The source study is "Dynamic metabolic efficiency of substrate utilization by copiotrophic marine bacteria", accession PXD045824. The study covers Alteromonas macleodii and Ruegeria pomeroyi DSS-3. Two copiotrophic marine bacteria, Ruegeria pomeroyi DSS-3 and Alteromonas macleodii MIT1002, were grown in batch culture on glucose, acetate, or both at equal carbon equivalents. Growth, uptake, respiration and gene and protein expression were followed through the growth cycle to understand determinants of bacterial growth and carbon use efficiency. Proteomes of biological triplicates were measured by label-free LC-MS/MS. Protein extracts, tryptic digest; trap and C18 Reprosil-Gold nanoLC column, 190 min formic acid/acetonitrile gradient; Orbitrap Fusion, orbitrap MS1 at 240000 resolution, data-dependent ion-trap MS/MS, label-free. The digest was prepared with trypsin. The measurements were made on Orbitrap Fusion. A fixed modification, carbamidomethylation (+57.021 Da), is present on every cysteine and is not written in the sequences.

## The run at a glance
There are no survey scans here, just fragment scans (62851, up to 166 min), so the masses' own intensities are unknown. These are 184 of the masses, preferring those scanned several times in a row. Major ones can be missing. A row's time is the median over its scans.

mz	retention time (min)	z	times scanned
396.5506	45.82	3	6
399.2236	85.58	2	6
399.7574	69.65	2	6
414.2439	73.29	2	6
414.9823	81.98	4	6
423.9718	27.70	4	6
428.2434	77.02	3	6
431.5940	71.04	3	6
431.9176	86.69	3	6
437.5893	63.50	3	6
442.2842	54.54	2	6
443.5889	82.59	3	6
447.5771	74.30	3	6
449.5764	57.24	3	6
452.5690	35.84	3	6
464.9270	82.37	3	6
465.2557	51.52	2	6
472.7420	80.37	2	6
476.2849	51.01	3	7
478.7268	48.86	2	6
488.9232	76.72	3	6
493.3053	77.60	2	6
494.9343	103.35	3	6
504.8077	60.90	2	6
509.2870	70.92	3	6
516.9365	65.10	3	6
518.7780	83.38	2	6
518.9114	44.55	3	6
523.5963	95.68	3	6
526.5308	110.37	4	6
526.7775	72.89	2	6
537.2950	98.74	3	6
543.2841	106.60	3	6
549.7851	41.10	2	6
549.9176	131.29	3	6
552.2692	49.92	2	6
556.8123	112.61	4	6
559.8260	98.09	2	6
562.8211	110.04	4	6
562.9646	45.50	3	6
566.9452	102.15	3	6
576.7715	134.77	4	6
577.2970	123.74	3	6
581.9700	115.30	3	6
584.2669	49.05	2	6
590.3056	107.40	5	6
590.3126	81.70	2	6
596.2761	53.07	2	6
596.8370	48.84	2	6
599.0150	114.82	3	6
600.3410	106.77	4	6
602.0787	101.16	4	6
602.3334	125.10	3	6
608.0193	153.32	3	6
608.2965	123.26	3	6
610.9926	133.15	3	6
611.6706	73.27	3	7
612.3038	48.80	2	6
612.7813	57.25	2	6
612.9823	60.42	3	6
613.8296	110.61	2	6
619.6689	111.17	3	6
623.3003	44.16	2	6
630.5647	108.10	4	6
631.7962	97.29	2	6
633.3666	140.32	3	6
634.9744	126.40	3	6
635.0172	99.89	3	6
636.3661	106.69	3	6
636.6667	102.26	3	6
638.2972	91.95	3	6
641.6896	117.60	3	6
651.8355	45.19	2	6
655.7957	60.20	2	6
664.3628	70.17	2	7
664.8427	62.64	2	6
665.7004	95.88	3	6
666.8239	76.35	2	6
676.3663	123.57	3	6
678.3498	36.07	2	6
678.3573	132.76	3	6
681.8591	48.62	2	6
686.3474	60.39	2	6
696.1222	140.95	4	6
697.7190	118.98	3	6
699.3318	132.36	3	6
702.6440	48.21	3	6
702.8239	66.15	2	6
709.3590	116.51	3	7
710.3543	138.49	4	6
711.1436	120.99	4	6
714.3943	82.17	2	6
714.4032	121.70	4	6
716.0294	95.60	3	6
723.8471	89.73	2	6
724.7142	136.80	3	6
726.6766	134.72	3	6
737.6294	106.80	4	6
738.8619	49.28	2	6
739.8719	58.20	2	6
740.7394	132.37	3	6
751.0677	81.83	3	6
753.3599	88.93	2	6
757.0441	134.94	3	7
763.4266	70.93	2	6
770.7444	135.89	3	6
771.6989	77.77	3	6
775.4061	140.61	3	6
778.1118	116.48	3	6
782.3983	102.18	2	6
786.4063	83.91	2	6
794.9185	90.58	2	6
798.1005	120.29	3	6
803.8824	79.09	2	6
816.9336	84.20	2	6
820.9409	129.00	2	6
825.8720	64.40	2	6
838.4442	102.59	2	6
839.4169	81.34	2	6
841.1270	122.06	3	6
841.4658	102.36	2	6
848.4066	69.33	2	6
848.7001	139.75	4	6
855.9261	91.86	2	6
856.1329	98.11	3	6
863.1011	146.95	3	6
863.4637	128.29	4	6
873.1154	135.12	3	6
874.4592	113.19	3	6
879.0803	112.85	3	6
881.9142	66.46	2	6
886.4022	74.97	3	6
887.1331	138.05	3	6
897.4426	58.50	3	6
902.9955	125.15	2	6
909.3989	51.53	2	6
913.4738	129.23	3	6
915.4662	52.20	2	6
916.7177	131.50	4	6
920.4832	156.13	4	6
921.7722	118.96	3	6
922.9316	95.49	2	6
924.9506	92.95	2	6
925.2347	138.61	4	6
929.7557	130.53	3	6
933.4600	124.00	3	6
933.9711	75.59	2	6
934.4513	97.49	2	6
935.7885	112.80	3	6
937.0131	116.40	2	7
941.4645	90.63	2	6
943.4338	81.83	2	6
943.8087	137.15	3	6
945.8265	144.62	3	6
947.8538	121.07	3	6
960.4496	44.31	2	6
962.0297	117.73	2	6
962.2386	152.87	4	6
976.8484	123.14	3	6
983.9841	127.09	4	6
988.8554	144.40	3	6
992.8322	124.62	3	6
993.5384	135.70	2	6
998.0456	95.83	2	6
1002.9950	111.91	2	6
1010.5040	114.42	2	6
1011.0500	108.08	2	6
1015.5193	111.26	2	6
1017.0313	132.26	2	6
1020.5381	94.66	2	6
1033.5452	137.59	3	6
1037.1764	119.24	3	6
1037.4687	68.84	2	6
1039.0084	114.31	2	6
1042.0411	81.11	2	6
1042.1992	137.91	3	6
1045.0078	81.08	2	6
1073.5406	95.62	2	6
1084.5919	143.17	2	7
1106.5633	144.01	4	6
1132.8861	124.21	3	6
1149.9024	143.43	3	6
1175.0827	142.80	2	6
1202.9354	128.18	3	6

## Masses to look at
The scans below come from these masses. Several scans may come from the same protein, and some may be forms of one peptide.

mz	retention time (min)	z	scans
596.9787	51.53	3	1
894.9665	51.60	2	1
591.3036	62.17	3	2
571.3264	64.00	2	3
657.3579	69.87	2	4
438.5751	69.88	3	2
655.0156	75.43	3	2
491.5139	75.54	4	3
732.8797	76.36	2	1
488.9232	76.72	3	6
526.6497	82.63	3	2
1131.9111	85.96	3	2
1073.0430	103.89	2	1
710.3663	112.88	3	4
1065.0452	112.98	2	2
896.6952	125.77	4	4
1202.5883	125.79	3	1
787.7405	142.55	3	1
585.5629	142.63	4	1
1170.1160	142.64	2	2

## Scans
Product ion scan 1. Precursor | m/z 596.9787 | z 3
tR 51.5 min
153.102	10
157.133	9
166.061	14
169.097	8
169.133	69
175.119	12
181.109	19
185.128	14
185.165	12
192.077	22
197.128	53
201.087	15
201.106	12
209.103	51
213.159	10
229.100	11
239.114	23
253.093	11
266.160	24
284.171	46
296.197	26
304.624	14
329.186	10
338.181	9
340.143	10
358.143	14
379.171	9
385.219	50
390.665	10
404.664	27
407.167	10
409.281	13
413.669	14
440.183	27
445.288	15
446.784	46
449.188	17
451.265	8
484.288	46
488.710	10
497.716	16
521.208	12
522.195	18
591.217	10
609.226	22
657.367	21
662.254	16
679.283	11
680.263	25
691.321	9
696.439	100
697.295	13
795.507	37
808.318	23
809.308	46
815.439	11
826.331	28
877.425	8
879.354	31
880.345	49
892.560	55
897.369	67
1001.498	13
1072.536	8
Peak identities: 284.17 = y(2), 385.22 = y(3), 484.29 = y(4), 696.44 = y(6), 795.51 = y(7), 892.56 = y(8), 446.78 = y(8)^2, 697.30 = b(7), 826.33 = b(8), 413.67 = b(8)^2, 897.37 = b(9), 449.19 = b(9)^2, 497.72 = b(10)^2, 266.16 = y(2)-H2O, 407.17 = b(4)-NH3, 521.21 = b(5)-H2O, 522.20 = b(5)-NH3, 609.23 = b(6)-NH3, 304.62 = b(6)-H2O^2, 679.28 = b(7)-H2O, 680.26 = b(7)-NH3, 340.14 = b(7)-H2O^2, 808.32 = b(8)-H2O, 809.31 = b(8)-NH3, 404.66 = b(8)-H2O^2, 879.35 = b(9)-H2O, 880.35 = b(9)-NH3, 440.18 = b(9)-H2O^2, 488.71 = b(10)-H2O^2, 169.10 = internal AP, 169.13 = internal PV-CO, 185.17 = internal VI-CO, 197.13 = internal PV, 201.09 = internal AE, 213.16 = internal VI, 239.11 = internal TH, 253.09 = internal HD, 296.20 = internal PVV, 338.18 = internal VTH, 409.28 = internal PVVI, 451.27 = internal IVTH
Matches:
- QTGHDSAEAPVVIVTHK, probability 0.99
Probably mixed in: AHPMEFAGESAPDKAAR, 3+, precursor 595.62. Ions: 175.12 = y(1), 209.10 = b(2), 445.29 = y(4), 657.37 = y(6), 815.44 = y(8), 1001.50 = y(10), 1072.54 = y(11)

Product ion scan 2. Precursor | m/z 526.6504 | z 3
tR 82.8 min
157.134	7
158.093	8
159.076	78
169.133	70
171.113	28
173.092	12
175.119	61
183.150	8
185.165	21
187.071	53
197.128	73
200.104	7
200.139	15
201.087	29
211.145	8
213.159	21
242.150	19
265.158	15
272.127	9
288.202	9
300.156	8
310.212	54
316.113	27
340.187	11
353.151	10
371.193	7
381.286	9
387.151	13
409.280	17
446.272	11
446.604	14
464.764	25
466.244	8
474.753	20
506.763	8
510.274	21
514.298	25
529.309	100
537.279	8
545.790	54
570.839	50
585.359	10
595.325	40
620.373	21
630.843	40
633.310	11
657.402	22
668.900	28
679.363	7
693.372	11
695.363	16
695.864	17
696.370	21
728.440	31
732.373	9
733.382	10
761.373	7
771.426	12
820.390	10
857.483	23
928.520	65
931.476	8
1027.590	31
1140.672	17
Peak identities: 175.12 = y(1), 529.31 = y(5), 265.16 = y(5)^2, 657.40 = y(6), 728.44 = y(7), 857.48 = y(8), 928.52 = y(9), 464.76 = y(9)^2, 1027.59 = y(10), 514.30 = y(10)^2, 1140.67 = y(11), 570.84 = y(11)^2, 620.37 = y(12)^2, 668.90 = y(13)^2, 446.27 = y(13)^3, 242.15 = b(3), 158.09 = y(1)-NH3, 300.16 = internal VAE, 310.21 = internal LPV, 371.19 = internal VAEA, 409.28 = internal PVLV, 446.60 = y(13)^3 M+1
Matches:
- AGLPVLVAEAKPSVAR, probability 0.99

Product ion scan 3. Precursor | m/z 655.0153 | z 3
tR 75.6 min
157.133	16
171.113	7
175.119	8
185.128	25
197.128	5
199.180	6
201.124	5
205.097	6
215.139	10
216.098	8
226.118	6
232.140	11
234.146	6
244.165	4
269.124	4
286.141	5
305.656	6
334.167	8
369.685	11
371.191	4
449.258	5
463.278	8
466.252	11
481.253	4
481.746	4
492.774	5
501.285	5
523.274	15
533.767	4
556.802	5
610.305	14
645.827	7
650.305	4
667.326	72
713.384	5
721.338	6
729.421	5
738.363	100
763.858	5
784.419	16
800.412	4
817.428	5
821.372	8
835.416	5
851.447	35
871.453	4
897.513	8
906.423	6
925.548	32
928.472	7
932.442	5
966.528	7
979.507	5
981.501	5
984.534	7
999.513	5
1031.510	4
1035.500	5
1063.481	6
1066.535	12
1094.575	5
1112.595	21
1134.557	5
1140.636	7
Peak identities: 175.12 = y(1), 232.14 = y(2), 466.25 = y(4), 523.27 = y(5), 610.31 = y(6), 305.66 = y(6)^2, 667.33 = y(7), 334.17 = y(7)^2, 738.36 = y(8), 369.69 = y(8)^2, 851.45 = y(9), 979.51 = y(10), 1066.54 = y(11), 533.77 = y(11)^2, 185.13 = b(2), 371.19 = b(4), 784.42 = b(8), 449.26 = b(9)^2, 984.53 = b(10), 492.77 = b(10)^2, 1112.60 = b(11), 556.80 = b(11)^2, 650.31 = y(7)-NH3, 721.34 = y(8)-NH3, 481.25 = y(10)-H2O^2, 481.75 = y(10)-NH3^2, 966.53 = b(10)-H2O, 1094.58 = b(11)-H2O, 157.13 = a(2), 171.11 = internal GL, 201.12 = internal LS, 216.10 = internal SQ, 286.14 = internal GLD
Matches:
- IAADKGLDLSQIAGSGPHGR, probability 0.99

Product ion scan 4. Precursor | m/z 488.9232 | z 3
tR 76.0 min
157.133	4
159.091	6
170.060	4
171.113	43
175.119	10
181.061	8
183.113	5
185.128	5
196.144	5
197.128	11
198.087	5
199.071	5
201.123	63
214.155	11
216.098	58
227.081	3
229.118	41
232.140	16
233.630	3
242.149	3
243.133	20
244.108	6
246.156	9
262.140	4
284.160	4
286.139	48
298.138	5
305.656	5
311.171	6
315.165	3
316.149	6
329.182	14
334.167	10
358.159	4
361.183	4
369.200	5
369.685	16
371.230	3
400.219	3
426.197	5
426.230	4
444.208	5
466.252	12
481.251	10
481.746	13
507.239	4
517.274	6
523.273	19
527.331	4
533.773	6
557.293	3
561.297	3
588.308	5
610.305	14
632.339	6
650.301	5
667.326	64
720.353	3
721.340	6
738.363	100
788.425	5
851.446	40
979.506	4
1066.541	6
Compared with scan 3, this peptide measures about 498.28 Da lighter. The peaks in common include scan 3's y(7), y(7)^2, y(8), y(8)^2, y(9), y(10), y(11) and y(11)^2. Moved by the same mass: scan 3's b(8) to 286.14 (b(3) here).
Peak identities: 175.12 = y(1), 232.14 = y(2), 369.20 = y(3), 466.25 = y(4), 233.63 = y(4)^2, 523.27 = y(5), 262.14 = y(5)^2, 610.31 = y(6), 305.66 = y(6)^2, 667.33 = y(7), 334.17 = y(7)^2, 738.36 = y(8), 369.69 = y(8)^2, 851.45 = y(9), 426.23 = y(9)^2, 979.51 = y(10), 1066.54 = y(11), 533.77 = y(11)^2, 171.11 = b(2), 286.14 = b(3), 650.30 = y(7)-NH3, 720.35 = y(8)-H2O, 721.34 = y(8)-NH3, 481.25 = y(10)-H2O^2, 481.75 = y(10)-NH3^2, 157.13 = internal IA-CO, 183.11 = internal LS-H2O, 185.13 = internal IA, 198.09 = internal SQ-H2O, 201.12 = internal LS, 214.16 = internal QI-CO, 216.10 = internal SQ, 229.12 = internal LD, 242.15 = internal QI, 298.14 = internal DLS-H2O, 311.17 = internal LSQ-H2O, 316.15 = internal DLS, 329.18 = internal LSQ, 400.22 = internal SQIA, 444.21 = internal DLSQ
Matches:
- GLDLSQIAGSGPHGR, probability 0.99
Probably mixed in: WGVALSDAR, 2+, precursor 487.76. Ions: 244.11 = b(2), 246.16 = y(2), 361.18 = y(3), 561.30 = y(5), 632.34 = y(6), 788.43 = y(8)

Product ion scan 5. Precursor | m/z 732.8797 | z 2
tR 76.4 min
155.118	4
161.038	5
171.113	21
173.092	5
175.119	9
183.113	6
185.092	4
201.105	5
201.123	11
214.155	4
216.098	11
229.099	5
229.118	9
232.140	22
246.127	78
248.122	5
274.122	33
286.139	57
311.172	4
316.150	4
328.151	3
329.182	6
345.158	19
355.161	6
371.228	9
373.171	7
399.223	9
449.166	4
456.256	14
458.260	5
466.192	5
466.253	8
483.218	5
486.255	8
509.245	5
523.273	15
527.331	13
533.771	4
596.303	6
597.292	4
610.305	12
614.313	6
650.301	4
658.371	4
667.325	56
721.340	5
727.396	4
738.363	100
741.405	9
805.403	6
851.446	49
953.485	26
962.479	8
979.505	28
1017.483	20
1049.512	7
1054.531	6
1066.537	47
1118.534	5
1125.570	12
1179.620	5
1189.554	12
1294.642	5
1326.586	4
The same neutral mass as scan 4, at another charge and at about the same time. Recurring here: that scan's y(5), y(6), y(7), y(8), y(9), y(10), y(11) and y(11)^2.
Peak identities: 175.12 = y(1), 232.14 = y(2), 466.25 = y(4), 523.27 = y(5), 610.31 = y(6), 667.33 = y(7), 738.36 = y(8), 851.45 = y(9), 979.51 = y(10), 1066.54 = y(11), 533.77 = y(11)^2, 1179.62 = y(12), 1294.64 = y(13), 171.11 = b(2), 286.14 = b(3), 399.22 = b(4), 486.26 = b(5), 614.31 = b(6), 727.40 = b(7), 650.30 = y(7)-NH3, 721.34 = y(8)-NH3, 962.48 = y(10)-NH3, 1049.51 = y(11)-NH3, 596.30 = b(6)-H2O, 597.29 = b(6)-NH3, 371.23 = a(4), 458.26 = a(5), 183.11 = internal LS-H2O, 201.12 = internal LS, 216.10 = internal SQ, 229.12 = internal LD, 311.17 = internal LSQ-H2O, 316.15 = internal DLS, 329.18 = internal LSQ
Matches:
- GLDLSQIAGSGPHGR, probability 0.99
Probably mixed in: CIATPDM(ox)MPVVGR, 2+, precursor 731.84. Ions: 274.12 = b(2), 345.16 = b(3), 527.33 = y(5), 658.37 = y(6), 805.40 = y(7), 1017.48 = y(9), 1118.53 = y(10)

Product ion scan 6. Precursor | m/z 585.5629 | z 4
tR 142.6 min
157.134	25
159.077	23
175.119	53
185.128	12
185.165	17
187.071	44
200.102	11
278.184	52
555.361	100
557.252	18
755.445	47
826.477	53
Peak identities: 175.12 = y(1), 555.36 = y(5), 278.18 = y(5)^2, 755.45 = y(7), 826.48 = y(8), 187.07 = b(2), 557.25 = b(6), 159.08 = a(2), 157.13 = internal AL-CO, 185.13 = internal AL, 200.10 = internal AAG
Matches:
- ADLDAALEAMTAAGVLAAEPVALR, probability 0.90

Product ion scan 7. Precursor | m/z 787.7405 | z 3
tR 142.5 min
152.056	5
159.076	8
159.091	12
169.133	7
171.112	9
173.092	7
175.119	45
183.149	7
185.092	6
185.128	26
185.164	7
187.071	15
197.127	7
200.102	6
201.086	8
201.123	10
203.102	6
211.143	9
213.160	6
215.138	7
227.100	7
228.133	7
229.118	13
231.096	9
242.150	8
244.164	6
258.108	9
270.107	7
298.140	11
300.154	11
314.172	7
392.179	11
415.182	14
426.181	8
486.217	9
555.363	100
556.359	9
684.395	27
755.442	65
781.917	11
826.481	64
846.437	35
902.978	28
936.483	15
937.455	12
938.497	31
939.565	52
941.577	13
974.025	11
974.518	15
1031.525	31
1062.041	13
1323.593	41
Relative to scan 6, the neutral mass is about 21.98 Da heavier. Shared peaks include that scan's b(2), y(1), y(5), y(7) and y(8).
Peak identities: 175.12 = y(1), 555.36 = y(5), 684.40 = y(6), 755.44 = y(7), 826.48 = y(8), 939.57 = y(9), 846.44 = y(17)^2, 902.98 = y(18)^2, 938.50 = y(19)^2, 974.03 = y(20)^2, 1031.53 = y(21)^2, 187.07 = b(2), 300.15 = b(3), 415.18 = b(4), 486.22 = b(5), 1323.59 = b(14), 159.08 = a(2), 169.13 = internal PV-CO, 171.11 = internal VA, 173.09 = internal TA, 185.13 = internal AL, 185.16 = internal VL-CO, 197.13 = internal PV, 200.10 = internal AAG, 201.09 = internal AE, 201.12 = internal DL-CO, 213.16 = internal VL, 227.10 = internal EP, 228.13 = internal AGV, 229.12 = internal DL, 258.11 = internal DAA, 298.14 = internal AEP, 974.52 = y(20)^2 M+1
Matches:
- ADLDAALEAMTAAGVLAAEPVALR and a sodium ion in place of a proton (+21.982 Da), position not fixed by the fragments, probability 0.90

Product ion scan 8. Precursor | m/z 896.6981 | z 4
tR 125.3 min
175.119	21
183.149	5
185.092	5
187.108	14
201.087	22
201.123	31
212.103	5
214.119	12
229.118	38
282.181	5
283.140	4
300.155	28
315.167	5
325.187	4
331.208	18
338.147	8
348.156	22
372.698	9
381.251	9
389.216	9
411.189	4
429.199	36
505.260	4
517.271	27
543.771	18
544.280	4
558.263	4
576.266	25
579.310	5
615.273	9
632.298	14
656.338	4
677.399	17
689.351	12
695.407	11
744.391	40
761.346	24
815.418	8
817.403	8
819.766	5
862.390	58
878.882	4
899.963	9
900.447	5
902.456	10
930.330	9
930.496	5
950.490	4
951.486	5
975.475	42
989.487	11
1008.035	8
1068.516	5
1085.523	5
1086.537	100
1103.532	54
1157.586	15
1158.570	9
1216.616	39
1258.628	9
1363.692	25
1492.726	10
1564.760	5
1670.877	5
Peak identities: 505.26 = y(5), 744.39 = y(8), 372.70 = y(8)^2, 815.42 = y(9), 902.46 = y(10), 989.49 = y(11), 1086.54 = y(12), 543.77 = y(12)^2, 1157.59 = y(13), 1258.63 = y(14), 214.12 = b(2), 315.17 = b(3), 695.41 = b(7), 1068.52 = y(12)-H2O, 656.34 = y(15)-H2O^2, 579.31 = b(6)-NH3, 677.40 = b(7)-H2O, 282.18 = internal PIA, 300.16 = internal DIA, 381.25 = internal PIAV
Matches:
- VNTPIAVLLDEGESAGDIASASSGATAPSSAPAAASAEK, probability 0.90

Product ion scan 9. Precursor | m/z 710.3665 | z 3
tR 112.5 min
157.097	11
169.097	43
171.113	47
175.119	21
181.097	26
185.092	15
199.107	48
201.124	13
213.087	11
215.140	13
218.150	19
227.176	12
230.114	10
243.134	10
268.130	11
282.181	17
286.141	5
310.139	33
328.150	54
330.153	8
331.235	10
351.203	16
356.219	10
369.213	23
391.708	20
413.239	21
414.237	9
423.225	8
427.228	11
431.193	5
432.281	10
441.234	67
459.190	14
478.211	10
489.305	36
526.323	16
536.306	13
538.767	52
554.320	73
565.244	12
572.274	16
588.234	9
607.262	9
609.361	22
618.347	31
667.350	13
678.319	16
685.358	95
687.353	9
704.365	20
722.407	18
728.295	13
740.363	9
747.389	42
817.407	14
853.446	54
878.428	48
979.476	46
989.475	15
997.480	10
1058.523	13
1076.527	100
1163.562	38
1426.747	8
Peak identities: 218.15 = y(2), 331.24 = y(3), 432.28 = y(4), 489.31 = y(5), 618.35 = y(6), 747.39 = y(7), 878.43 = y(8), 979.48 = y(9), 1076.53 = y(10), 538.77 = y(10)^2, 1163.56 = y(11), 199.11 = b(2), 328.15 = b(3), 441.23 = b(4), 554.32 = b(5), 685.36 = b(6), 853.45 = b(8), 201.12 = y(2)-NH3, 1058.52 = y(10)-H2O, 181.10 = b(2)-H2O, 310.14 = b(3)-H2O, 423.23 = b(4)-H2O, 536.31 = b(5)-H2O, 667.35 = b(6)-H2O, 171.11 = a(2), 413.24 = a(4), 526.32 = a(5), 704.37 = precursor-H2O^3, 157.10 = internal SP-CO, 169.10 = internal PA, 185.09 = internal SP, 215.14 = internal TL, 227.18 = internal IL, 243.13 = internal EI, 268.13 = internal SPT-H2O, 282.18 = internal PAL, 286.14 = internal SPT, 356.22 = internal EIL, 369.21 = internal PALS, 459.19 = internal PTME, 588.23 = internal PTMEE
Matches:
- PTEILMPALSPTMEEGTLAK, probability 0.99

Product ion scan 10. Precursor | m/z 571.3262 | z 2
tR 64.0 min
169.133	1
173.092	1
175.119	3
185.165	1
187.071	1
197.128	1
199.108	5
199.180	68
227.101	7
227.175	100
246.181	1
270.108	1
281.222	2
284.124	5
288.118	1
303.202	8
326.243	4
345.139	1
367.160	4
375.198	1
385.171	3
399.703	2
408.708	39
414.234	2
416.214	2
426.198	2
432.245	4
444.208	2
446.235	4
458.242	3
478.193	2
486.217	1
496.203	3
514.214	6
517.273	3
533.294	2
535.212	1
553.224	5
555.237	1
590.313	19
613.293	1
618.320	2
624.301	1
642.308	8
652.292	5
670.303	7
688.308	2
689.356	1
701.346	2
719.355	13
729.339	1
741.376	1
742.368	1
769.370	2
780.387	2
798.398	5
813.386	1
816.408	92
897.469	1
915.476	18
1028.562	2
Peak identities: 246.18 = y(2), 303.20 = y(3), 432.25 = y(4), 533.29 = y(5), 590.31 = y(6), 719.36 = y(7), 816.41 = y(8), 408.71 = y(8)^2, 915.48 = y(9), 458.24 = y(9)^2, 1028.56 = y(10), 227.18 = b(2), 326.24 = b(3), 414.23 = y(4)-H2O, 701.35 = y(7)-H2O, 798.40 = y(8)-H2O, 399.70 = y(8)-H2O^2, 897.47 = y(9)-H2O, 199.18 = a(2), 169.13 = internal VP-CO, 187.07 = internal EG, 197.13 = internal VP, 199.11 = internal PE-CO, 227.10 = internal PE, 270.11 = internal EGT-H2O, 284.12 = internal PEG, 288.12 = internal EGT, 345.14 = internal GTEG, 385.17 = internal PEGT, 514.21 = internal PEGTE
Matches:
- ILVPEGTEGVK, probability 0.99

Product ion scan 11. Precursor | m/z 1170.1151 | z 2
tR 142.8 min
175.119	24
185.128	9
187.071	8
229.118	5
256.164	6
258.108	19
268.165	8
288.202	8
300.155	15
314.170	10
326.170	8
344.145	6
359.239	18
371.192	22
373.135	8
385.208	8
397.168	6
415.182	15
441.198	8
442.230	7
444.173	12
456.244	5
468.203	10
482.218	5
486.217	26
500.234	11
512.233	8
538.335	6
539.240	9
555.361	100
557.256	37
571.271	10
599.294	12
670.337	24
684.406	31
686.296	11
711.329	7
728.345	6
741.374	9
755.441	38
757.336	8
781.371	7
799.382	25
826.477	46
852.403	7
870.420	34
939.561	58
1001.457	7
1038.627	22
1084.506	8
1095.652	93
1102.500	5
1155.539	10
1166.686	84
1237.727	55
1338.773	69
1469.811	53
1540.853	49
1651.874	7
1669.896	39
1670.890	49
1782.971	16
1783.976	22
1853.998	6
Same neutral mass as scan 6, in a different charge state and at about the same time. Recurring here: scan 6's b(2), b(6), y(1), y(5), y(7) and y(8).
Peak identities: 175.12 = y(1), 288.20 = y(2), 359.24 = y(3), 555.36 = y(5), 684.41 = y(6), 755.44 = y(7), 826.48 = y(8), 939.56 = y(9), 1038.63 = y(10), 1095.65 = y(11), 1166.69 = y(12), 1237.73 = y(13), 1338.77 = y(14), 1469.81 = y(15), 1540.85 = y(16), 1669.90 = y(17), 1782.97 = y(18), 1854.00 = y(19), 187.07 = b(2), 300.16 = b(3), 415.18 = b(4), 486.22 = b(5), 557.26 = b(6), 670.34 = b(7), 799.38 = b(8), 870.42 = b(9), 1001.46 = b(10), 1102.50 = b(11), 538.34 = y(5)-NH3, 1651.87 = y(17)-H2O, 397.17 = b(4)-H2O, 468.20 = b(5)-H2O, 539.24 = b(6)-H2O, 781.37 = b(8)-H2O, 852.40 = b(9)-H2O, 1084.51 = b(11)-H2O, 1155.54 = b(12)-H2O, 185.13 = internal AL, 229.12 = internal DL, 256.16 = internal AAL, 258.11 = internal DAA, 268.17 = internal PVA, 314.17 = internal ALE, 326.17 = internal EPV, 344.15 = internal DLD, 371.19 = internal LDAA, 385.21 = internal AALE, 1670.89 = y(17) M+1, 1783.98 = y(18) M+1
Matches:
- ADLDAALEAMTAAGVLAAEPVALR, probability 0.99

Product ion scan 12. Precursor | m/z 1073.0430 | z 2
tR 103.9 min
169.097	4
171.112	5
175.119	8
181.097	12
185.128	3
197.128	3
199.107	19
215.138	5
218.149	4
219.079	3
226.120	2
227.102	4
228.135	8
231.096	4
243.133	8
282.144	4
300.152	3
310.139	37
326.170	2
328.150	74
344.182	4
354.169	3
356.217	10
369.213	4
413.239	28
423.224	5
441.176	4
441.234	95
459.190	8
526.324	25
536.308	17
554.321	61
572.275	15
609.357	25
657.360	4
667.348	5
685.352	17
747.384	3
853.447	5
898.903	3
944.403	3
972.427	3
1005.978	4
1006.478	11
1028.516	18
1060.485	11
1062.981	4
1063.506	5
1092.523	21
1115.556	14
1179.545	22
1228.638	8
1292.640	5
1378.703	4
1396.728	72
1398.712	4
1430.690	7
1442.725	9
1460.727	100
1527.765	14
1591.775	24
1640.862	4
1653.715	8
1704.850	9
Against scan 9, the neutral mass is about 15.99 Da heavier. Recurring here: scan 9's b(2), b(3), b(4), b(5), b(6), b(8), y(2) and y(7). Shifted by that mass: that scan's y(10) to 1092.52, y(11) to 1179.55.
Peak identities: 218.15 = y(2), 747.38 = y(7), 1092.52 = y(10), 1179.55 = y(11), 1292.64 = y(12), 1460.73 = y(14), 1591.78 = y(15), 1704.85 = y(16), 199.11 = b(2), 328.15 = b(3), 441.23 = b(4), 554.32 = b(5), 685.35 = b(6), 853.45 = b(8), 1398.71 = b(13), 1527.77 = b(14), 1115.56 = y(11)-CH4SO, 1228.64 = y(12)-CH4SO, 1396.73 = y(14)-CH4SO, 1442.73 = y(14)-H2O, 1640.86 = y(16)-CH4SO, 181.10 = b(2)-H2O, 310.14 = b(3)-H2O, 423.22 = b(4)-H2O, 536.31 = b(5)-H2O, 667.35 = b(6)-H2O, 171.11 = a(2), 300.15 = a(3), 413.24 = a(4), 526.32 = a(5), 657.36 = a(6), 169.10 = internal PA, 185.13 = internal AL, 197.13 = internal TL-H2O, 215.14 = internal TL, 231.10 = internal TE, 243.13 = internal EI, 326.17 = internal TEI-H2O, 344.18 = internal TEI, 356.22 = internal EIL, 369.21 = internal PALS
Matches:
- PTEILMPALSPTM(ox)EEGTLAK, probability 0.99

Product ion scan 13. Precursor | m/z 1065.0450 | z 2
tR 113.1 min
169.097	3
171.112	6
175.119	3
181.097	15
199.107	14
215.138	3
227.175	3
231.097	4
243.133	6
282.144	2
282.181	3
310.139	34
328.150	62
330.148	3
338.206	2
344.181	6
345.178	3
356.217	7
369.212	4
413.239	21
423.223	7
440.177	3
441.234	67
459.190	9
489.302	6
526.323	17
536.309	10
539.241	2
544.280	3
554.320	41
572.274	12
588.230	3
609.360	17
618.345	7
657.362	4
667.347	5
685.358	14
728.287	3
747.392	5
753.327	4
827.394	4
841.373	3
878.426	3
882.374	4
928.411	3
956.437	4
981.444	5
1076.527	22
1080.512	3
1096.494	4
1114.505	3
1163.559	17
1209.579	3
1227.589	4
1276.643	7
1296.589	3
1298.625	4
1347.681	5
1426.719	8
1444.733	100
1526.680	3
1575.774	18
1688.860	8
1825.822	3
The same neutral mass as scan 9, at another charge. Shared peaks include scan 9's b(5), b(6), y(5), y(6), y(7), y(8), y(10) and y(11).
Peak identities: 489.30 = y(5), 618.35 = y(6), 747.39 = y(7), 878.43 = y(8), 1076.53 = y(10), 1163.56 = y(11), 1276.64 = y(12), 1347.68 = y(13), 1444.73 = y(14), 1575.77 = y(15), 1688.86 = y(16), 199.11 = b(2), 328.15 = b(3), 441.23 = b(4), 554.32 = b(5), 685.36 = b(6), 1426.72 = y(14)-H2O, 181.10 = b(2)-H2O, 310.14 = b(3)-H2O, 423.22 = b(4)-H2O, 536.31 = b(5)-H2O, 667.35 = b(6)-H2O, 171.11 = a(2), 413.24 = a(4), 526.32 = a(5), 657.36 = a(6), 169.10 = internal PA, 215.14 = internal TL, 227.18 = internal IL, 231.10 = internal TE, 243.13 = internal EI, 282.18 = internal PAL, 330.15 = internal PTM, 338.21 = internal EIL-H2O, 344.18 = internal TEI, 356.22 = internal EIL, 369.21 = internal PALS, 459.19 = internal PTME, 588.23 = internal PTMEE
Matches:
- PTEILMPALSPTMEEGTLAK, probability 0.99
Probably mixed in: VGNEGVITVEENKGLETETDVVEGMQFDR, 3+, precursor 1065.50. Ions: 175.12 = y(1), 882.37 = y(7), 981.44 = y(8), 1080.51 = y(9), 1296.59 = y(11), 1526.68 = y(13), 1825.82 = y(16)

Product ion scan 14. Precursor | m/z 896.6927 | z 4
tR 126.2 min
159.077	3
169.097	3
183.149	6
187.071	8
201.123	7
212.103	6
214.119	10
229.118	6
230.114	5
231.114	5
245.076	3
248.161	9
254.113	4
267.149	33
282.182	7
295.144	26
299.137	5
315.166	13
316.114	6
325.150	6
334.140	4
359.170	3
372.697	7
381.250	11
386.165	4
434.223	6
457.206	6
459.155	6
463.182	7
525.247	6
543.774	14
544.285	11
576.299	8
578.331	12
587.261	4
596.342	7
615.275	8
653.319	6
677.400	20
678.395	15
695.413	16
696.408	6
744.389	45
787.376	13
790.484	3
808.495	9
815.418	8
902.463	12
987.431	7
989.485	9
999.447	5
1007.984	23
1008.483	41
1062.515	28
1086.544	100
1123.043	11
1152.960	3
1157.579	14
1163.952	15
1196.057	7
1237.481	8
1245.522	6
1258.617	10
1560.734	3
The same precursor as scan 8. Shared peaks include that scan's y(8)^2, y(9), y(10), y(11), y(12), y(12)^2, y(13) and y(14).
Peak identities: 434.22 = y(4), 576.30 = y(6), 744.39 = y(8), 372.70 = y(8)^2, 815.42 = y(9), 902.46 = y(10), 989.49 = y(11), 1086.54 = y(12), 543.77 = y(12)^2, 1157.58 = y(13), 1258.62 = y(14), 1560.73 = y(18), 214.12 = b(2), 315.17 = b(3), 596.34 = b(6), 695.41 = b(7), 808.50 = b(8), 578.33 = b(6)-H2O, 677.40 = b(7)-H2O, 678.40 = b(7)-NH3, 790.48 = b(8)-H2O, 159.08 = internal SA, 169.10 = internal AP, 187.07 = internal EG, 201.12 = internal LD-CO, 212.10 = internal ASA-H2O, 229.12 = internal LD, 230.11 = internal ASA, 245.08 = internal DE, 282.18 = internal PIA, 316.11 = internal EGE, 381.25 = internal PIAV
Matches:
- VNTPIAVLLDEGESAGDIASASSGATAPSSAPAAASAEK, probability 0.90

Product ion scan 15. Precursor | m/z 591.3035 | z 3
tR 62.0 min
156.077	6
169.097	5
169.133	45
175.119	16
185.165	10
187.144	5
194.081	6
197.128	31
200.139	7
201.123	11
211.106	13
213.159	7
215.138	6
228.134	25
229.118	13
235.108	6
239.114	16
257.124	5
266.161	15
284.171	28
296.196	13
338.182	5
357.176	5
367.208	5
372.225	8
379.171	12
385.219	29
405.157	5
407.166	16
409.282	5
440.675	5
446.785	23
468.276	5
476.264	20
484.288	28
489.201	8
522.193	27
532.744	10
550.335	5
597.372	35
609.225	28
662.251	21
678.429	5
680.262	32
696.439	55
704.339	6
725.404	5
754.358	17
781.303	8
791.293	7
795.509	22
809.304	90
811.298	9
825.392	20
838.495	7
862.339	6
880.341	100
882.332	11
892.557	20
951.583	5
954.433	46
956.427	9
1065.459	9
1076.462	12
Relative to scan 1, the neutral mass is about 17.03 Da lighter. Shared peaks include that scan's y(2), y(3), y(4), y(6), y(7), y(8) and y(8)^2. Shifted by that mass, divided by the ion's charge: that scan's b(7) to 680.26, b(8) to 809.30, b(8)^2 to 405.16, b(9) to 880.34, b(9)^2 to 440.68.
Peak identities: 284.17 = y(2), 385.22 = y(3), 484.29 = y(4), 597.37 = y(5), 696.44 = y(6), 795.51 = y(7), 892.56 = y(8), 446.79 = y(8)^2, 407.17 = b(4), 522.19 = b(5), 609.23 = b(6), 680.26 = b(7), 809.30 = b(8), 405.16 = b(8)^2, 880.34 = b(9), 440.68 = b(9)^2, 489.20 = b(10)^2, 1076.46 = b(11), 266.16 = y(2)-H2O, 367.21 = y(3)-H2O, 678.43 = y(6)-H2O, 662.25 = b(7)-H2O, 791.29 = b(8)-H2O, 862.34 = b(9)-H2O, 379.17 = a(4), 169.10 = internal AP, 169.13 = internal PV-CO, 185.17 = internal VI-CO, 197.13 = internal PV, 201.12 = internal VT, 213.16 = internal VI, 239.11 = internal TH, 296.20 = internal PVV, 338.18 = internal VTH, 409.28 = internal PVVI
Matches:
- (pyro)-QTGHDSAEAPVVIVTHK, probability 0.99
Probably mixed in: VQEAYDAMVR, 2+, precursor 591.28. Ions: 175.12 = y(1), 228.13 = b(2), 357.18 = b(3), 476.26 = y(4), 754.36 = y(6), 825.39 = y(7), 954.43 = y(8)

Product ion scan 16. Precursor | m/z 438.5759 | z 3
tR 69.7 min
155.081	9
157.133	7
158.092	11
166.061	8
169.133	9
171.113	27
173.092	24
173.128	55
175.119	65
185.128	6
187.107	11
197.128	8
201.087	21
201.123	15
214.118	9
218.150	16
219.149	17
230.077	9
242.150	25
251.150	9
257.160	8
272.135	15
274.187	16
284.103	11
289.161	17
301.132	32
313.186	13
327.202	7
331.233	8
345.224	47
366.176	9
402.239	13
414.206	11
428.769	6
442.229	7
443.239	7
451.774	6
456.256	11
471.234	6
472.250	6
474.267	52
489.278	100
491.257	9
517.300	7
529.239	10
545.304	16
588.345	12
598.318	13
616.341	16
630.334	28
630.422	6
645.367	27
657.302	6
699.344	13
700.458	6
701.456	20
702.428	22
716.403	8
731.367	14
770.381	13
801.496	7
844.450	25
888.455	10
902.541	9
Peak identities: 175.12 = y(1), 289.16 = y(2), 489.28 = y(4), 588.35 = y(5), 645.37 = y(6), 716.40 = y(7), 888.46 = y(9), 171.11 = b(2), 242.15 = b(3), 313.19 = b(4), 598.32 = b(7), 158.09 = y(1)-NH3, 272.14 = y(2)-NH3, 472.25 = y(4)-NH3, 214.12 = internal AAA, 327.20 = internal AAAL
Matches:
- VAAALGDAGVSINR, probability 0.99
Probably mixed in: GLYHLDAAEAVR, 3+, precursor 438.90. Ions: 274.19 = y(2), 345.22 = y(3), 471.23 = b(4), 474.27 = y(4), 545.30 = y(5), 616.34 = y(6), 699.34 = b(6), 731.37 = y(7), 770.38 = b(7), 844.45 = y(8)

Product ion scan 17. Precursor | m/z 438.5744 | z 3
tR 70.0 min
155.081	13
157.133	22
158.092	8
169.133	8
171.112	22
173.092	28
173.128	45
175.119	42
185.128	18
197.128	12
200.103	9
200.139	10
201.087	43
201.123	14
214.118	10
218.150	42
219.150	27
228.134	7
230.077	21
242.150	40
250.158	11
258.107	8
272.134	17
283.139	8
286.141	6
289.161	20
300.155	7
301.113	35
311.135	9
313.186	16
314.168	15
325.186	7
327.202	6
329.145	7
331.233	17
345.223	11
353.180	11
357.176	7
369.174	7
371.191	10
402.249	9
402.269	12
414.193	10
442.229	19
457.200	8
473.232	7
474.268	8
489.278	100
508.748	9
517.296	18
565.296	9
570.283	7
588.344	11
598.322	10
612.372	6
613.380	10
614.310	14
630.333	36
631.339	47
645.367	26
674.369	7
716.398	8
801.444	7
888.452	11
Same precursor as scan 16 and at about the same time. Recurring here: scan 16's b(7), y(1), y(2), y(4), y(5), y(6), y(7) and y(9).
Peak identities: 175.12 = y(1), 289.16 = y(2), 402.25 = y(3), 489.28 = y(4), 588.34 = y(5), 645.37 = y(6), 716.40 = y(7), 888.45 = y(9), 171.11 = b(2), 242.15 = b(3), 313.19 = b(4), 598.32 = b(7), 158.09 = y(1)-NH3, 272.13 = y(2)-NH3, 214.12 = internal AAA, 228.13 = internal AGV, 286.14 = internal LGD, 301.11 = internal GDAG, 327.20 = internal AAAL, 357.18 = internal ALGD
Matches:
- VAAALGDAGVSINR, probability 0.90
Probably mixed in: AEIQAGLNDAIAK, 3+, precursor 438.57. Ions: 201.09 = b(2), 218.15 = y(2), 314.17 = b(3), 331.23 = y(3), 402.27 = y(4), 442.23 = b(4), 517.30 = y(5), 570.28 = b(6), 631.34 = y(6), 801.44 = y(8)

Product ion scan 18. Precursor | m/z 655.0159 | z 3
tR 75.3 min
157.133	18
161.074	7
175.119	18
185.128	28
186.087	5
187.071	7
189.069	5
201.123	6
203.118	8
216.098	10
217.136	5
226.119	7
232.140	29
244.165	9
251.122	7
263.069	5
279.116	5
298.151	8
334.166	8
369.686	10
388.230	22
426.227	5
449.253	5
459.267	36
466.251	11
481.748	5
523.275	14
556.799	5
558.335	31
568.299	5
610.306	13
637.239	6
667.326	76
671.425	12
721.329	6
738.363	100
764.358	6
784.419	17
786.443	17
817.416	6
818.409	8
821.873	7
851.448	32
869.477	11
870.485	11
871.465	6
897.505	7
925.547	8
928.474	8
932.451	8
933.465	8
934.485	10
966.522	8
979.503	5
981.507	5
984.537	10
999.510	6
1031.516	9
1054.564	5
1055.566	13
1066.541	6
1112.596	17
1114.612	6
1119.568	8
Same precursor as scan 3 and at about the same time. Recurring here: that scan's y(6), y(7), y(7)^2, y(8), y(8)^2, y(9), y(10) and y(11).
Peak identities: 175.12 = y(1), 232.14 = y(2), 466.25 = y(4), 523.28 = y(5), 610.31 = y(6), 667.33 = y(7), 334.17 = y(7)^2, 738.36 = y(8), 369.69 = y(8)^2, 851.45 = y(9), 426.23 = y(9)^2, 979.50 = y(10), 1066.54 = y(11), 185.13 = b(2), 784.42 = b(8), 897.51 = b(9), 449.25 = b(9)^2, 984.54 = b(10), 1112.60 = b(11), 556.80 = b(11)^2, 721.33 = y(8)-NH3, 481.75 = y(10)-NH3^2, 966.52 = b(10)-H2O, 157.13 = a(2), 187.07 = internal AD, 201.12 = internal LS, 216.10 = internal SQ
Matches:
- IAADKGLDLSQIAGSGPHGR, probability 0.99

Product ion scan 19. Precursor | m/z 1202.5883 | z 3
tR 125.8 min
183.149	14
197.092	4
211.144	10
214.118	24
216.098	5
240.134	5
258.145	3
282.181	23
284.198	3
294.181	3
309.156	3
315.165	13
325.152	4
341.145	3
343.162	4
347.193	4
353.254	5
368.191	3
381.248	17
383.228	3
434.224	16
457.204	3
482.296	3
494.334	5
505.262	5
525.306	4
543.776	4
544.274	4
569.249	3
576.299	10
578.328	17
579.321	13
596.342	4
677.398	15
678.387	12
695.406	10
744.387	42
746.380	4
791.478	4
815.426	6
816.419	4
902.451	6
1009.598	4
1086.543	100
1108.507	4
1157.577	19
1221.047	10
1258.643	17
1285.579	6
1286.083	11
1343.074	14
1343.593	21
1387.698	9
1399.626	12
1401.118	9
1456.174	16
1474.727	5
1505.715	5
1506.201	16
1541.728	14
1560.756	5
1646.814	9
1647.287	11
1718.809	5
Relative to scan 8, this peptide measures about 21.98 Da heavier. The peaks in common include scan 8's y(5), y(8), y(9), y(10), y(12), y(12)^2, y(13) and y(14).
Peak identities: 347.19 = y(3), 434.22 = y(4), 505.26 = y(5), 576.30 = y(6), 744.39 = y(8), 815.43 = y(9), 902.45 = y(10), 1086.54 = y(12), 543.78 = y(12)^2, 1157.58 = y(13), 1258.64 = y(14), 1560.76 = y(18), 1718.81 = y(20), 1221.05 = y(28)^2, 1285.58 = y(29)^2, 1343.07 = y(30)^2, 1399.63 = y(31)^2, 1456.17 = y(32)^2, 1505.72 = y(33)^2, 214.12 = b(2), 315.17 = b(3), 525.31 = b(5), 596.34 = b(6), 695.41 = b(7), 258.15 = y(2)-H2O, 1108.51 = y(26)-NH3^2, 197.09 = b(2)-NH3, 578.33 = b(6)-H2O, 579.32 = b(6)-NH3, 677.40 = b(7)-H2O, 678.39 = b(7)-NH3, 791.48 = b(8)-NH3, 183.15 = internal PI-CO, 211.14 = internal PI, 216.10 = internal NT, 240.13 = internal APA, 282.18 = internal PIA, 284.20 = internal IAV, 343.16 = internal APSS, 381.25 = internal PIAV, 383.23 = internal TPIA, 494.33 = internal PIAVL, 544.27 = y(12)^2 M+1, 1286.08 = y(29)^2 M+1
Matches:
- VNTPIAVLLDEGESAGDIASASSGATAPSSAPAAASAEK and a sodium ion in place of a proton (+21.982 Da), position not fixed by the fragments, probability 0.90

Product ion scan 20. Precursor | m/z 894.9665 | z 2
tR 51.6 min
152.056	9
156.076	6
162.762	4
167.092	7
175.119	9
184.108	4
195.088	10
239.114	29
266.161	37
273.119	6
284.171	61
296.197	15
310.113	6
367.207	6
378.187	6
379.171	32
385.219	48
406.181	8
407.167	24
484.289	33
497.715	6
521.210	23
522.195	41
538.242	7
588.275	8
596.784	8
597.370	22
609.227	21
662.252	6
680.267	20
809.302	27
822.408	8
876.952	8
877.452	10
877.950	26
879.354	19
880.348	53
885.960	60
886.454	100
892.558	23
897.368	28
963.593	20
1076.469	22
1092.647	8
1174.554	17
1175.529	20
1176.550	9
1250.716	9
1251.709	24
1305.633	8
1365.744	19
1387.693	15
The same neutral mass as scan 1, in a different charge state and at about the same time. Shared peaks include scan 1's b(9), b(10)^2, y(2), y(3), y(4) and y(8).
Peak identities: 284.17 = y(2), 385.22 = y(3), 484.29 = y(4), 597.37 = y(5), 892.56 = y(8), 963.59 = y(9), 1092.65 = y(10), 1250.72 = y(12), 1365.74 = y(13), 897.37 = b(9), 497.72 = b(10)^2, 596.78 = b(12)^2, 1305.63 = b(13), 266.16 = y(2)-H2O, 367.21 = y(3)-H2O, 822.41 = y(16)-NH3^2, 406.18 = b(4)-H2O, 407.17 = b(4)-NH3, 521.21 = b(5)-H2O, 522.20 = b(5)-NH3, 609.23 = b(6)-NH3, 680.27 = b(7)-NH3, 809.30 = b(8)-NH3, 879.35 = b(9)-H2O, 880.35 = b(9)-NH3, 1076.47 = b(11)-NH3, 538.24 = b(11)-H2O^2, 1174.55 = b(12)-H2O, 1175.53 = b(12)-NH3, 588.28 = b(12)-NH3^2, 1387.69 = b(14)-NH3, 885.96 = precursor-H2O^2, 886.45 = precursor-NH3^2, 167.09 = internal GH-CO, 195.09 = internal GH, 239.11 = internal TH, 296.20 = internal PVV, 310.11 = internal GHD
Matches:
- QTGHDSAEAPVVIVTHK, probability 0.99

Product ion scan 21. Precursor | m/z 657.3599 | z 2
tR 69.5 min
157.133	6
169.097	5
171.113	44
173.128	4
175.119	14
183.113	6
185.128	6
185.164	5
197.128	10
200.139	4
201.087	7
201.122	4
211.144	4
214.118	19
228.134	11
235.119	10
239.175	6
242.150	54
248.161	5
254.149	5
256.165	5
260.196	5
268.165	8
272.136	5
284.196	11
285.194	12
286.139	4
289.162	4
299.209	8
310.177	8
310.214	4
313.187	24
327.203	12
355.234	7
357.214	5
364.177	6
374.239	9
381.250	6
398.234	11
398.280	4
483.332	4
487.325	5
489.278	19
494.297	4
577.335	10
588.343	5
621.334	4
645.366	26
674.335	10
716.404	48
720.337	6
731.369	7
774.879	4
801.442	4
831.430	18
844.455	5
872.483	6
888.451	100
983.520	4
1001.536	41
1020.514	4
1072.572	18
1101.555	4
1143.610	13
The same neutral mass as scan 16, in a different charge state and at about the same time. Recurring here: that scan's b(4), y(1), y(2), y(4), y(5), y(6), y(7) and y(9).
Peak identities: 175.12 = y(1), 289.16 = y(2), 489.28 = y(4), 588.34 = y(5), 645.37 = y(6), 716.40 = y(7), 831.43 = y(8), 888.45 = y(9), 1001.54 = y(10), 1072.57 = y(11), 1143.61 = y(12), 171.11 = b(2), 242.15 = b(3), 313.19 = b(4), 272.14 = y(2)-NH3, 983.52 = y(10)-H2O, 285.19 = a(4), 157.13 = internal AL-CO, 173.13 = internal SI-CO, 183.11 = internal SI-H2O, 185.13 = internal AL, 200.14 = internal IN-CO, 201.12 = internal SI, 214.12 = internal AAA, 228.13 = internal IN, 256.17 = internal AAL, 286.14 = internal LGD, 327.20 = internal AAAL, 357.21 = internal GVSI
Matches:
- VAAALGDAGVSINR, probability 0.99

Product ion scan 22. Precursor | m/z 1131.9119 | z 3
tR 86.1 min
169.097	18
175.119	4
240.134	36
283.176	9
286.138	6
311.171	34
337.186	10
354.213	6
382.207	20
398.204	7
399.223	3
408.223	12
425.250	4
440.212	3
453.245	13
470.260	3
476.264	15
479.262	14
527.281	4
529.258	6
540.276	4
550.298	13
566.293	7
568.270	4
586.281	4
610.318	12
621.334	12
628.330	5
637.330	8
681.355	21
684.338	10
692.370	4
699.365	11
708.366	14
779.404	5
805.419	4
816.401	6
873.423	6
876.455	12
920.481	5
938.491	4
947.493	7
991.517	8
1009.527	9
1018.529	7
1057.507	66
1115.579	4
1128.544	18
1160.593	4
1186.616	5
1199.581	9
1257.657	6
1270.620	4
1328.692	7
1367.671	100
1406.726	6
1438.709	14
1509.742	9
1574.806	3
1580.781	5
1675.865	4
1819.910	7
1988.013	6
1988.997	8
Peak identities: 175.12 = y(1), 476.26 = y(4), 816.40 = y(8), 873.42 = y(9), 1057.51 = y(11), 529.26 = y(11)^2, 1128.54 = y(12), 1199.58 = y(13), 1270.62 = y(14), 1367.67 = y(15), 684.34 = y(15)^2, 1438.71 = y(16), 1509.74 = y(17), 1580.78 = y(18), 1819.91 = y(21), 1988.01 = y(23), 286.14 = b(3), 399.22 = b(4), 527.28 = b(6), 628.33 = b(7), 699.37 = b(8), 938.49 = b(11), 1009.53 = b(12), 1406.73 = b(17), 1574.81 = b(19), 610.32 = b(7)-H2O, 681.36 = b(8)-H2O, 920.48 = b(11)-H2O, 991.52 = b(12)-H2O, 169.10 = internal AP, 240.13 = internal APA, 311.17 = internal APAA, 337.19 = internal APAP, 382.21 = internal PAAAA, 398.20 = internal PASAA, 408.22 = internal PAAAP, 453.25 = internal PAAAAA, 479.26 = internal PAAAPA
Matches:
- ADVIGATAPAAAPASAAPAPAAAAAPAAAPSGPGADMVAR, probability 0.99

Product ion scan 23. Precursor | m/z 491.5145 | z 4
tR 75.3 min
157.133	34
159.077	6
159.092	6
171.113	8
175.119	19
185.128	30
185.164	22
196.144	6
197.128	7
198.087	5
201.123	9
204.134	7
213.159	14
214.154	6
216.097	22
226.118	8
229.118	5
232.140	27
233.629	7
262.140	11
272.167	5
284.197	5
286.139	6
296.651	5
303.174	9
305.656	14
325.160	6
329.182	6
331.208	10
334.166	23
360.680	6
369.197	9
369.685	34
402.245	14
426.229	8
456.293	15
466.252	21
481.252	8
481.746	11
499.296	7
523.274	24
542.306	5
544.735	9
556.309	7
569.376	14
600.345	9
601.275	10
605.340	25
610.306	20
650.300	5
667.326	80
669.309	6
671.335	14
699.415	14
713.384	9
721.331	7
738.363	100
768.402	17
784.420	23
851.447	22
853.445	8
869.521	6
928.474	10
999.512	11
Same neutral mass as scan 18, at another charge and at about the same time. The peaks in common include that scan's y(5), y(6), y(7), y(7)^2, y(8), y(8)^2, y(9) and y(9)^2.
Peak identities: 175.12 = y(1), 232.14 = y(2), 369.20 = y(3), 466.25 = y(4), 233.63 = y(4)^2, 523.27 = y(5), 262.14 = y(5)^2, 610.31 = y(6), 305.66 = y(6)^2, 667.33 = y(7), 334.17 = y(7)^2, 738.36 = y(8), 369.69 = y(8)^2, 851.45 = y(9), 426.23 = y(9)^2, 185.13 = b(2), 556.31 = b(6), 784.42 = b(8), 296.65 = y(6)-H2O^2, 650.30 = y(7)-NH3, 325.16 = y(7)-H2O^2, 721.33 = y(8)-NH3, 360.68 = y(8)-H2O^2, 481.25 = y(10)-H2O^2, 481.75 = y(10)-NH3^2, 157.13 = a(2), 171.11 = internal GL, 198.09 = internal SQ-H2O, 201.12 = internal LS, 216.10 = internal SQ, 229.12 = internal LD, 286.14 = internal GLD, 329.18 = internal LSQ
Matches:
- IAADKGLDLSQIAGSGPHGR, probability 0.99

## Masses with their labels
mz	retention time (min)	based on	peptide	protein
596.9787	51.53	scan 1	QTGHDSAEAPVVIVTHK	hom
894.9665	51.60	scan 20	QTGHDSAEAPVVIVTHK	hom
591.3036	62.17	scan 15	(pyro)-QTGHDSAEAPVVIVTHK	hom
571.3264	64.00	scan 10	ILVPEGTEGVK	pdhC
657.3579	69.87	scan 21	VAAALGDAGVSINR	hom
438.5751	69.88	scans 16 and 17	VAAALGDAGVSINR	hom
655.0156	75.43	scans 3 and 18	IAADKGLDLSQIAGSGPHGR	pdhC
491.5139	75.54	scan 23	IAADKGLDLSQIAGSGPHGR	pdhC
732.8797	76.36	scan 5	GLDLSQIAGSGPHGR	pdhC
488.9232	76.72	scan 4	GLDLSQIAGSGPHGR	pdhC
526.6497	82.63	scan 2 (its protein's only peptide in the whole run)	AGLPVLVAEAKPSVAR	NAD(FAD)-utilizing dehydrogenase (Q5LMX6) (rests on one peptide)
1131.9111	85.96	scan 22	ADVIGATAPAAAPASAAPAPAAAAAPAAAPSGPGADMVAR	pdhC
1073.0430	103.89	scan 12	PTEILMPALSPTM(ox)EEGTLAK	pdhC
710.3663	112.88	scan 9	PTEILMPALSPTMEEGTLAK	pdhC
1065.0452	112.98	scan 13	PTEILMPALSPTMEEGTLAK	pdhC
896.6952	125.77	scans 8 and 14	VNTPIAVLLDEGESAGDIASASSGATAPSSAPAAASAEK	pdhC
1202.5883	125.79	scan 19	VNTPIAVLLDEGESAGDIASASSGATAPSSAPAAASAEK with a sodium ion in place of a proton (+21.982 Da) (unlocalised)	pdhC
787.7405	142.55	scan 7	ADLDAALEAMTAAGVLAAEPVALR, carrying a sodium ion in place of a proton (+21.982 Da) at an undetermined site	hom
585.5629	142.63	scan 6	ADLDAALEAMTAAGVLAAEPVALR	hom
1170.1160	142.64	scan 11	ADLDAALEAMTAAGVLAAEPVALR	hom

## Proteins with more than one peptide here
- Scans 1, 6, 7, 11, 15, 16, 17, 20 and 21: 3 peptides of Homoserine dehydrogenase (hom, Q5LSN3). These scans cover residues 365-378, 381-397 and 401-424 of its 428 residues.
- Scans 3, 4, 5, 8, 9, 10, 12, 13, 14, 18, 19, 22 and 23: 6 peptides of Acetyltransferase component of pyruvate dehydrogenase complex (pdhC, Q5LR87). These scans cover residues 2-21, 59-108, 141-160 and 164-203 of its 437 residues.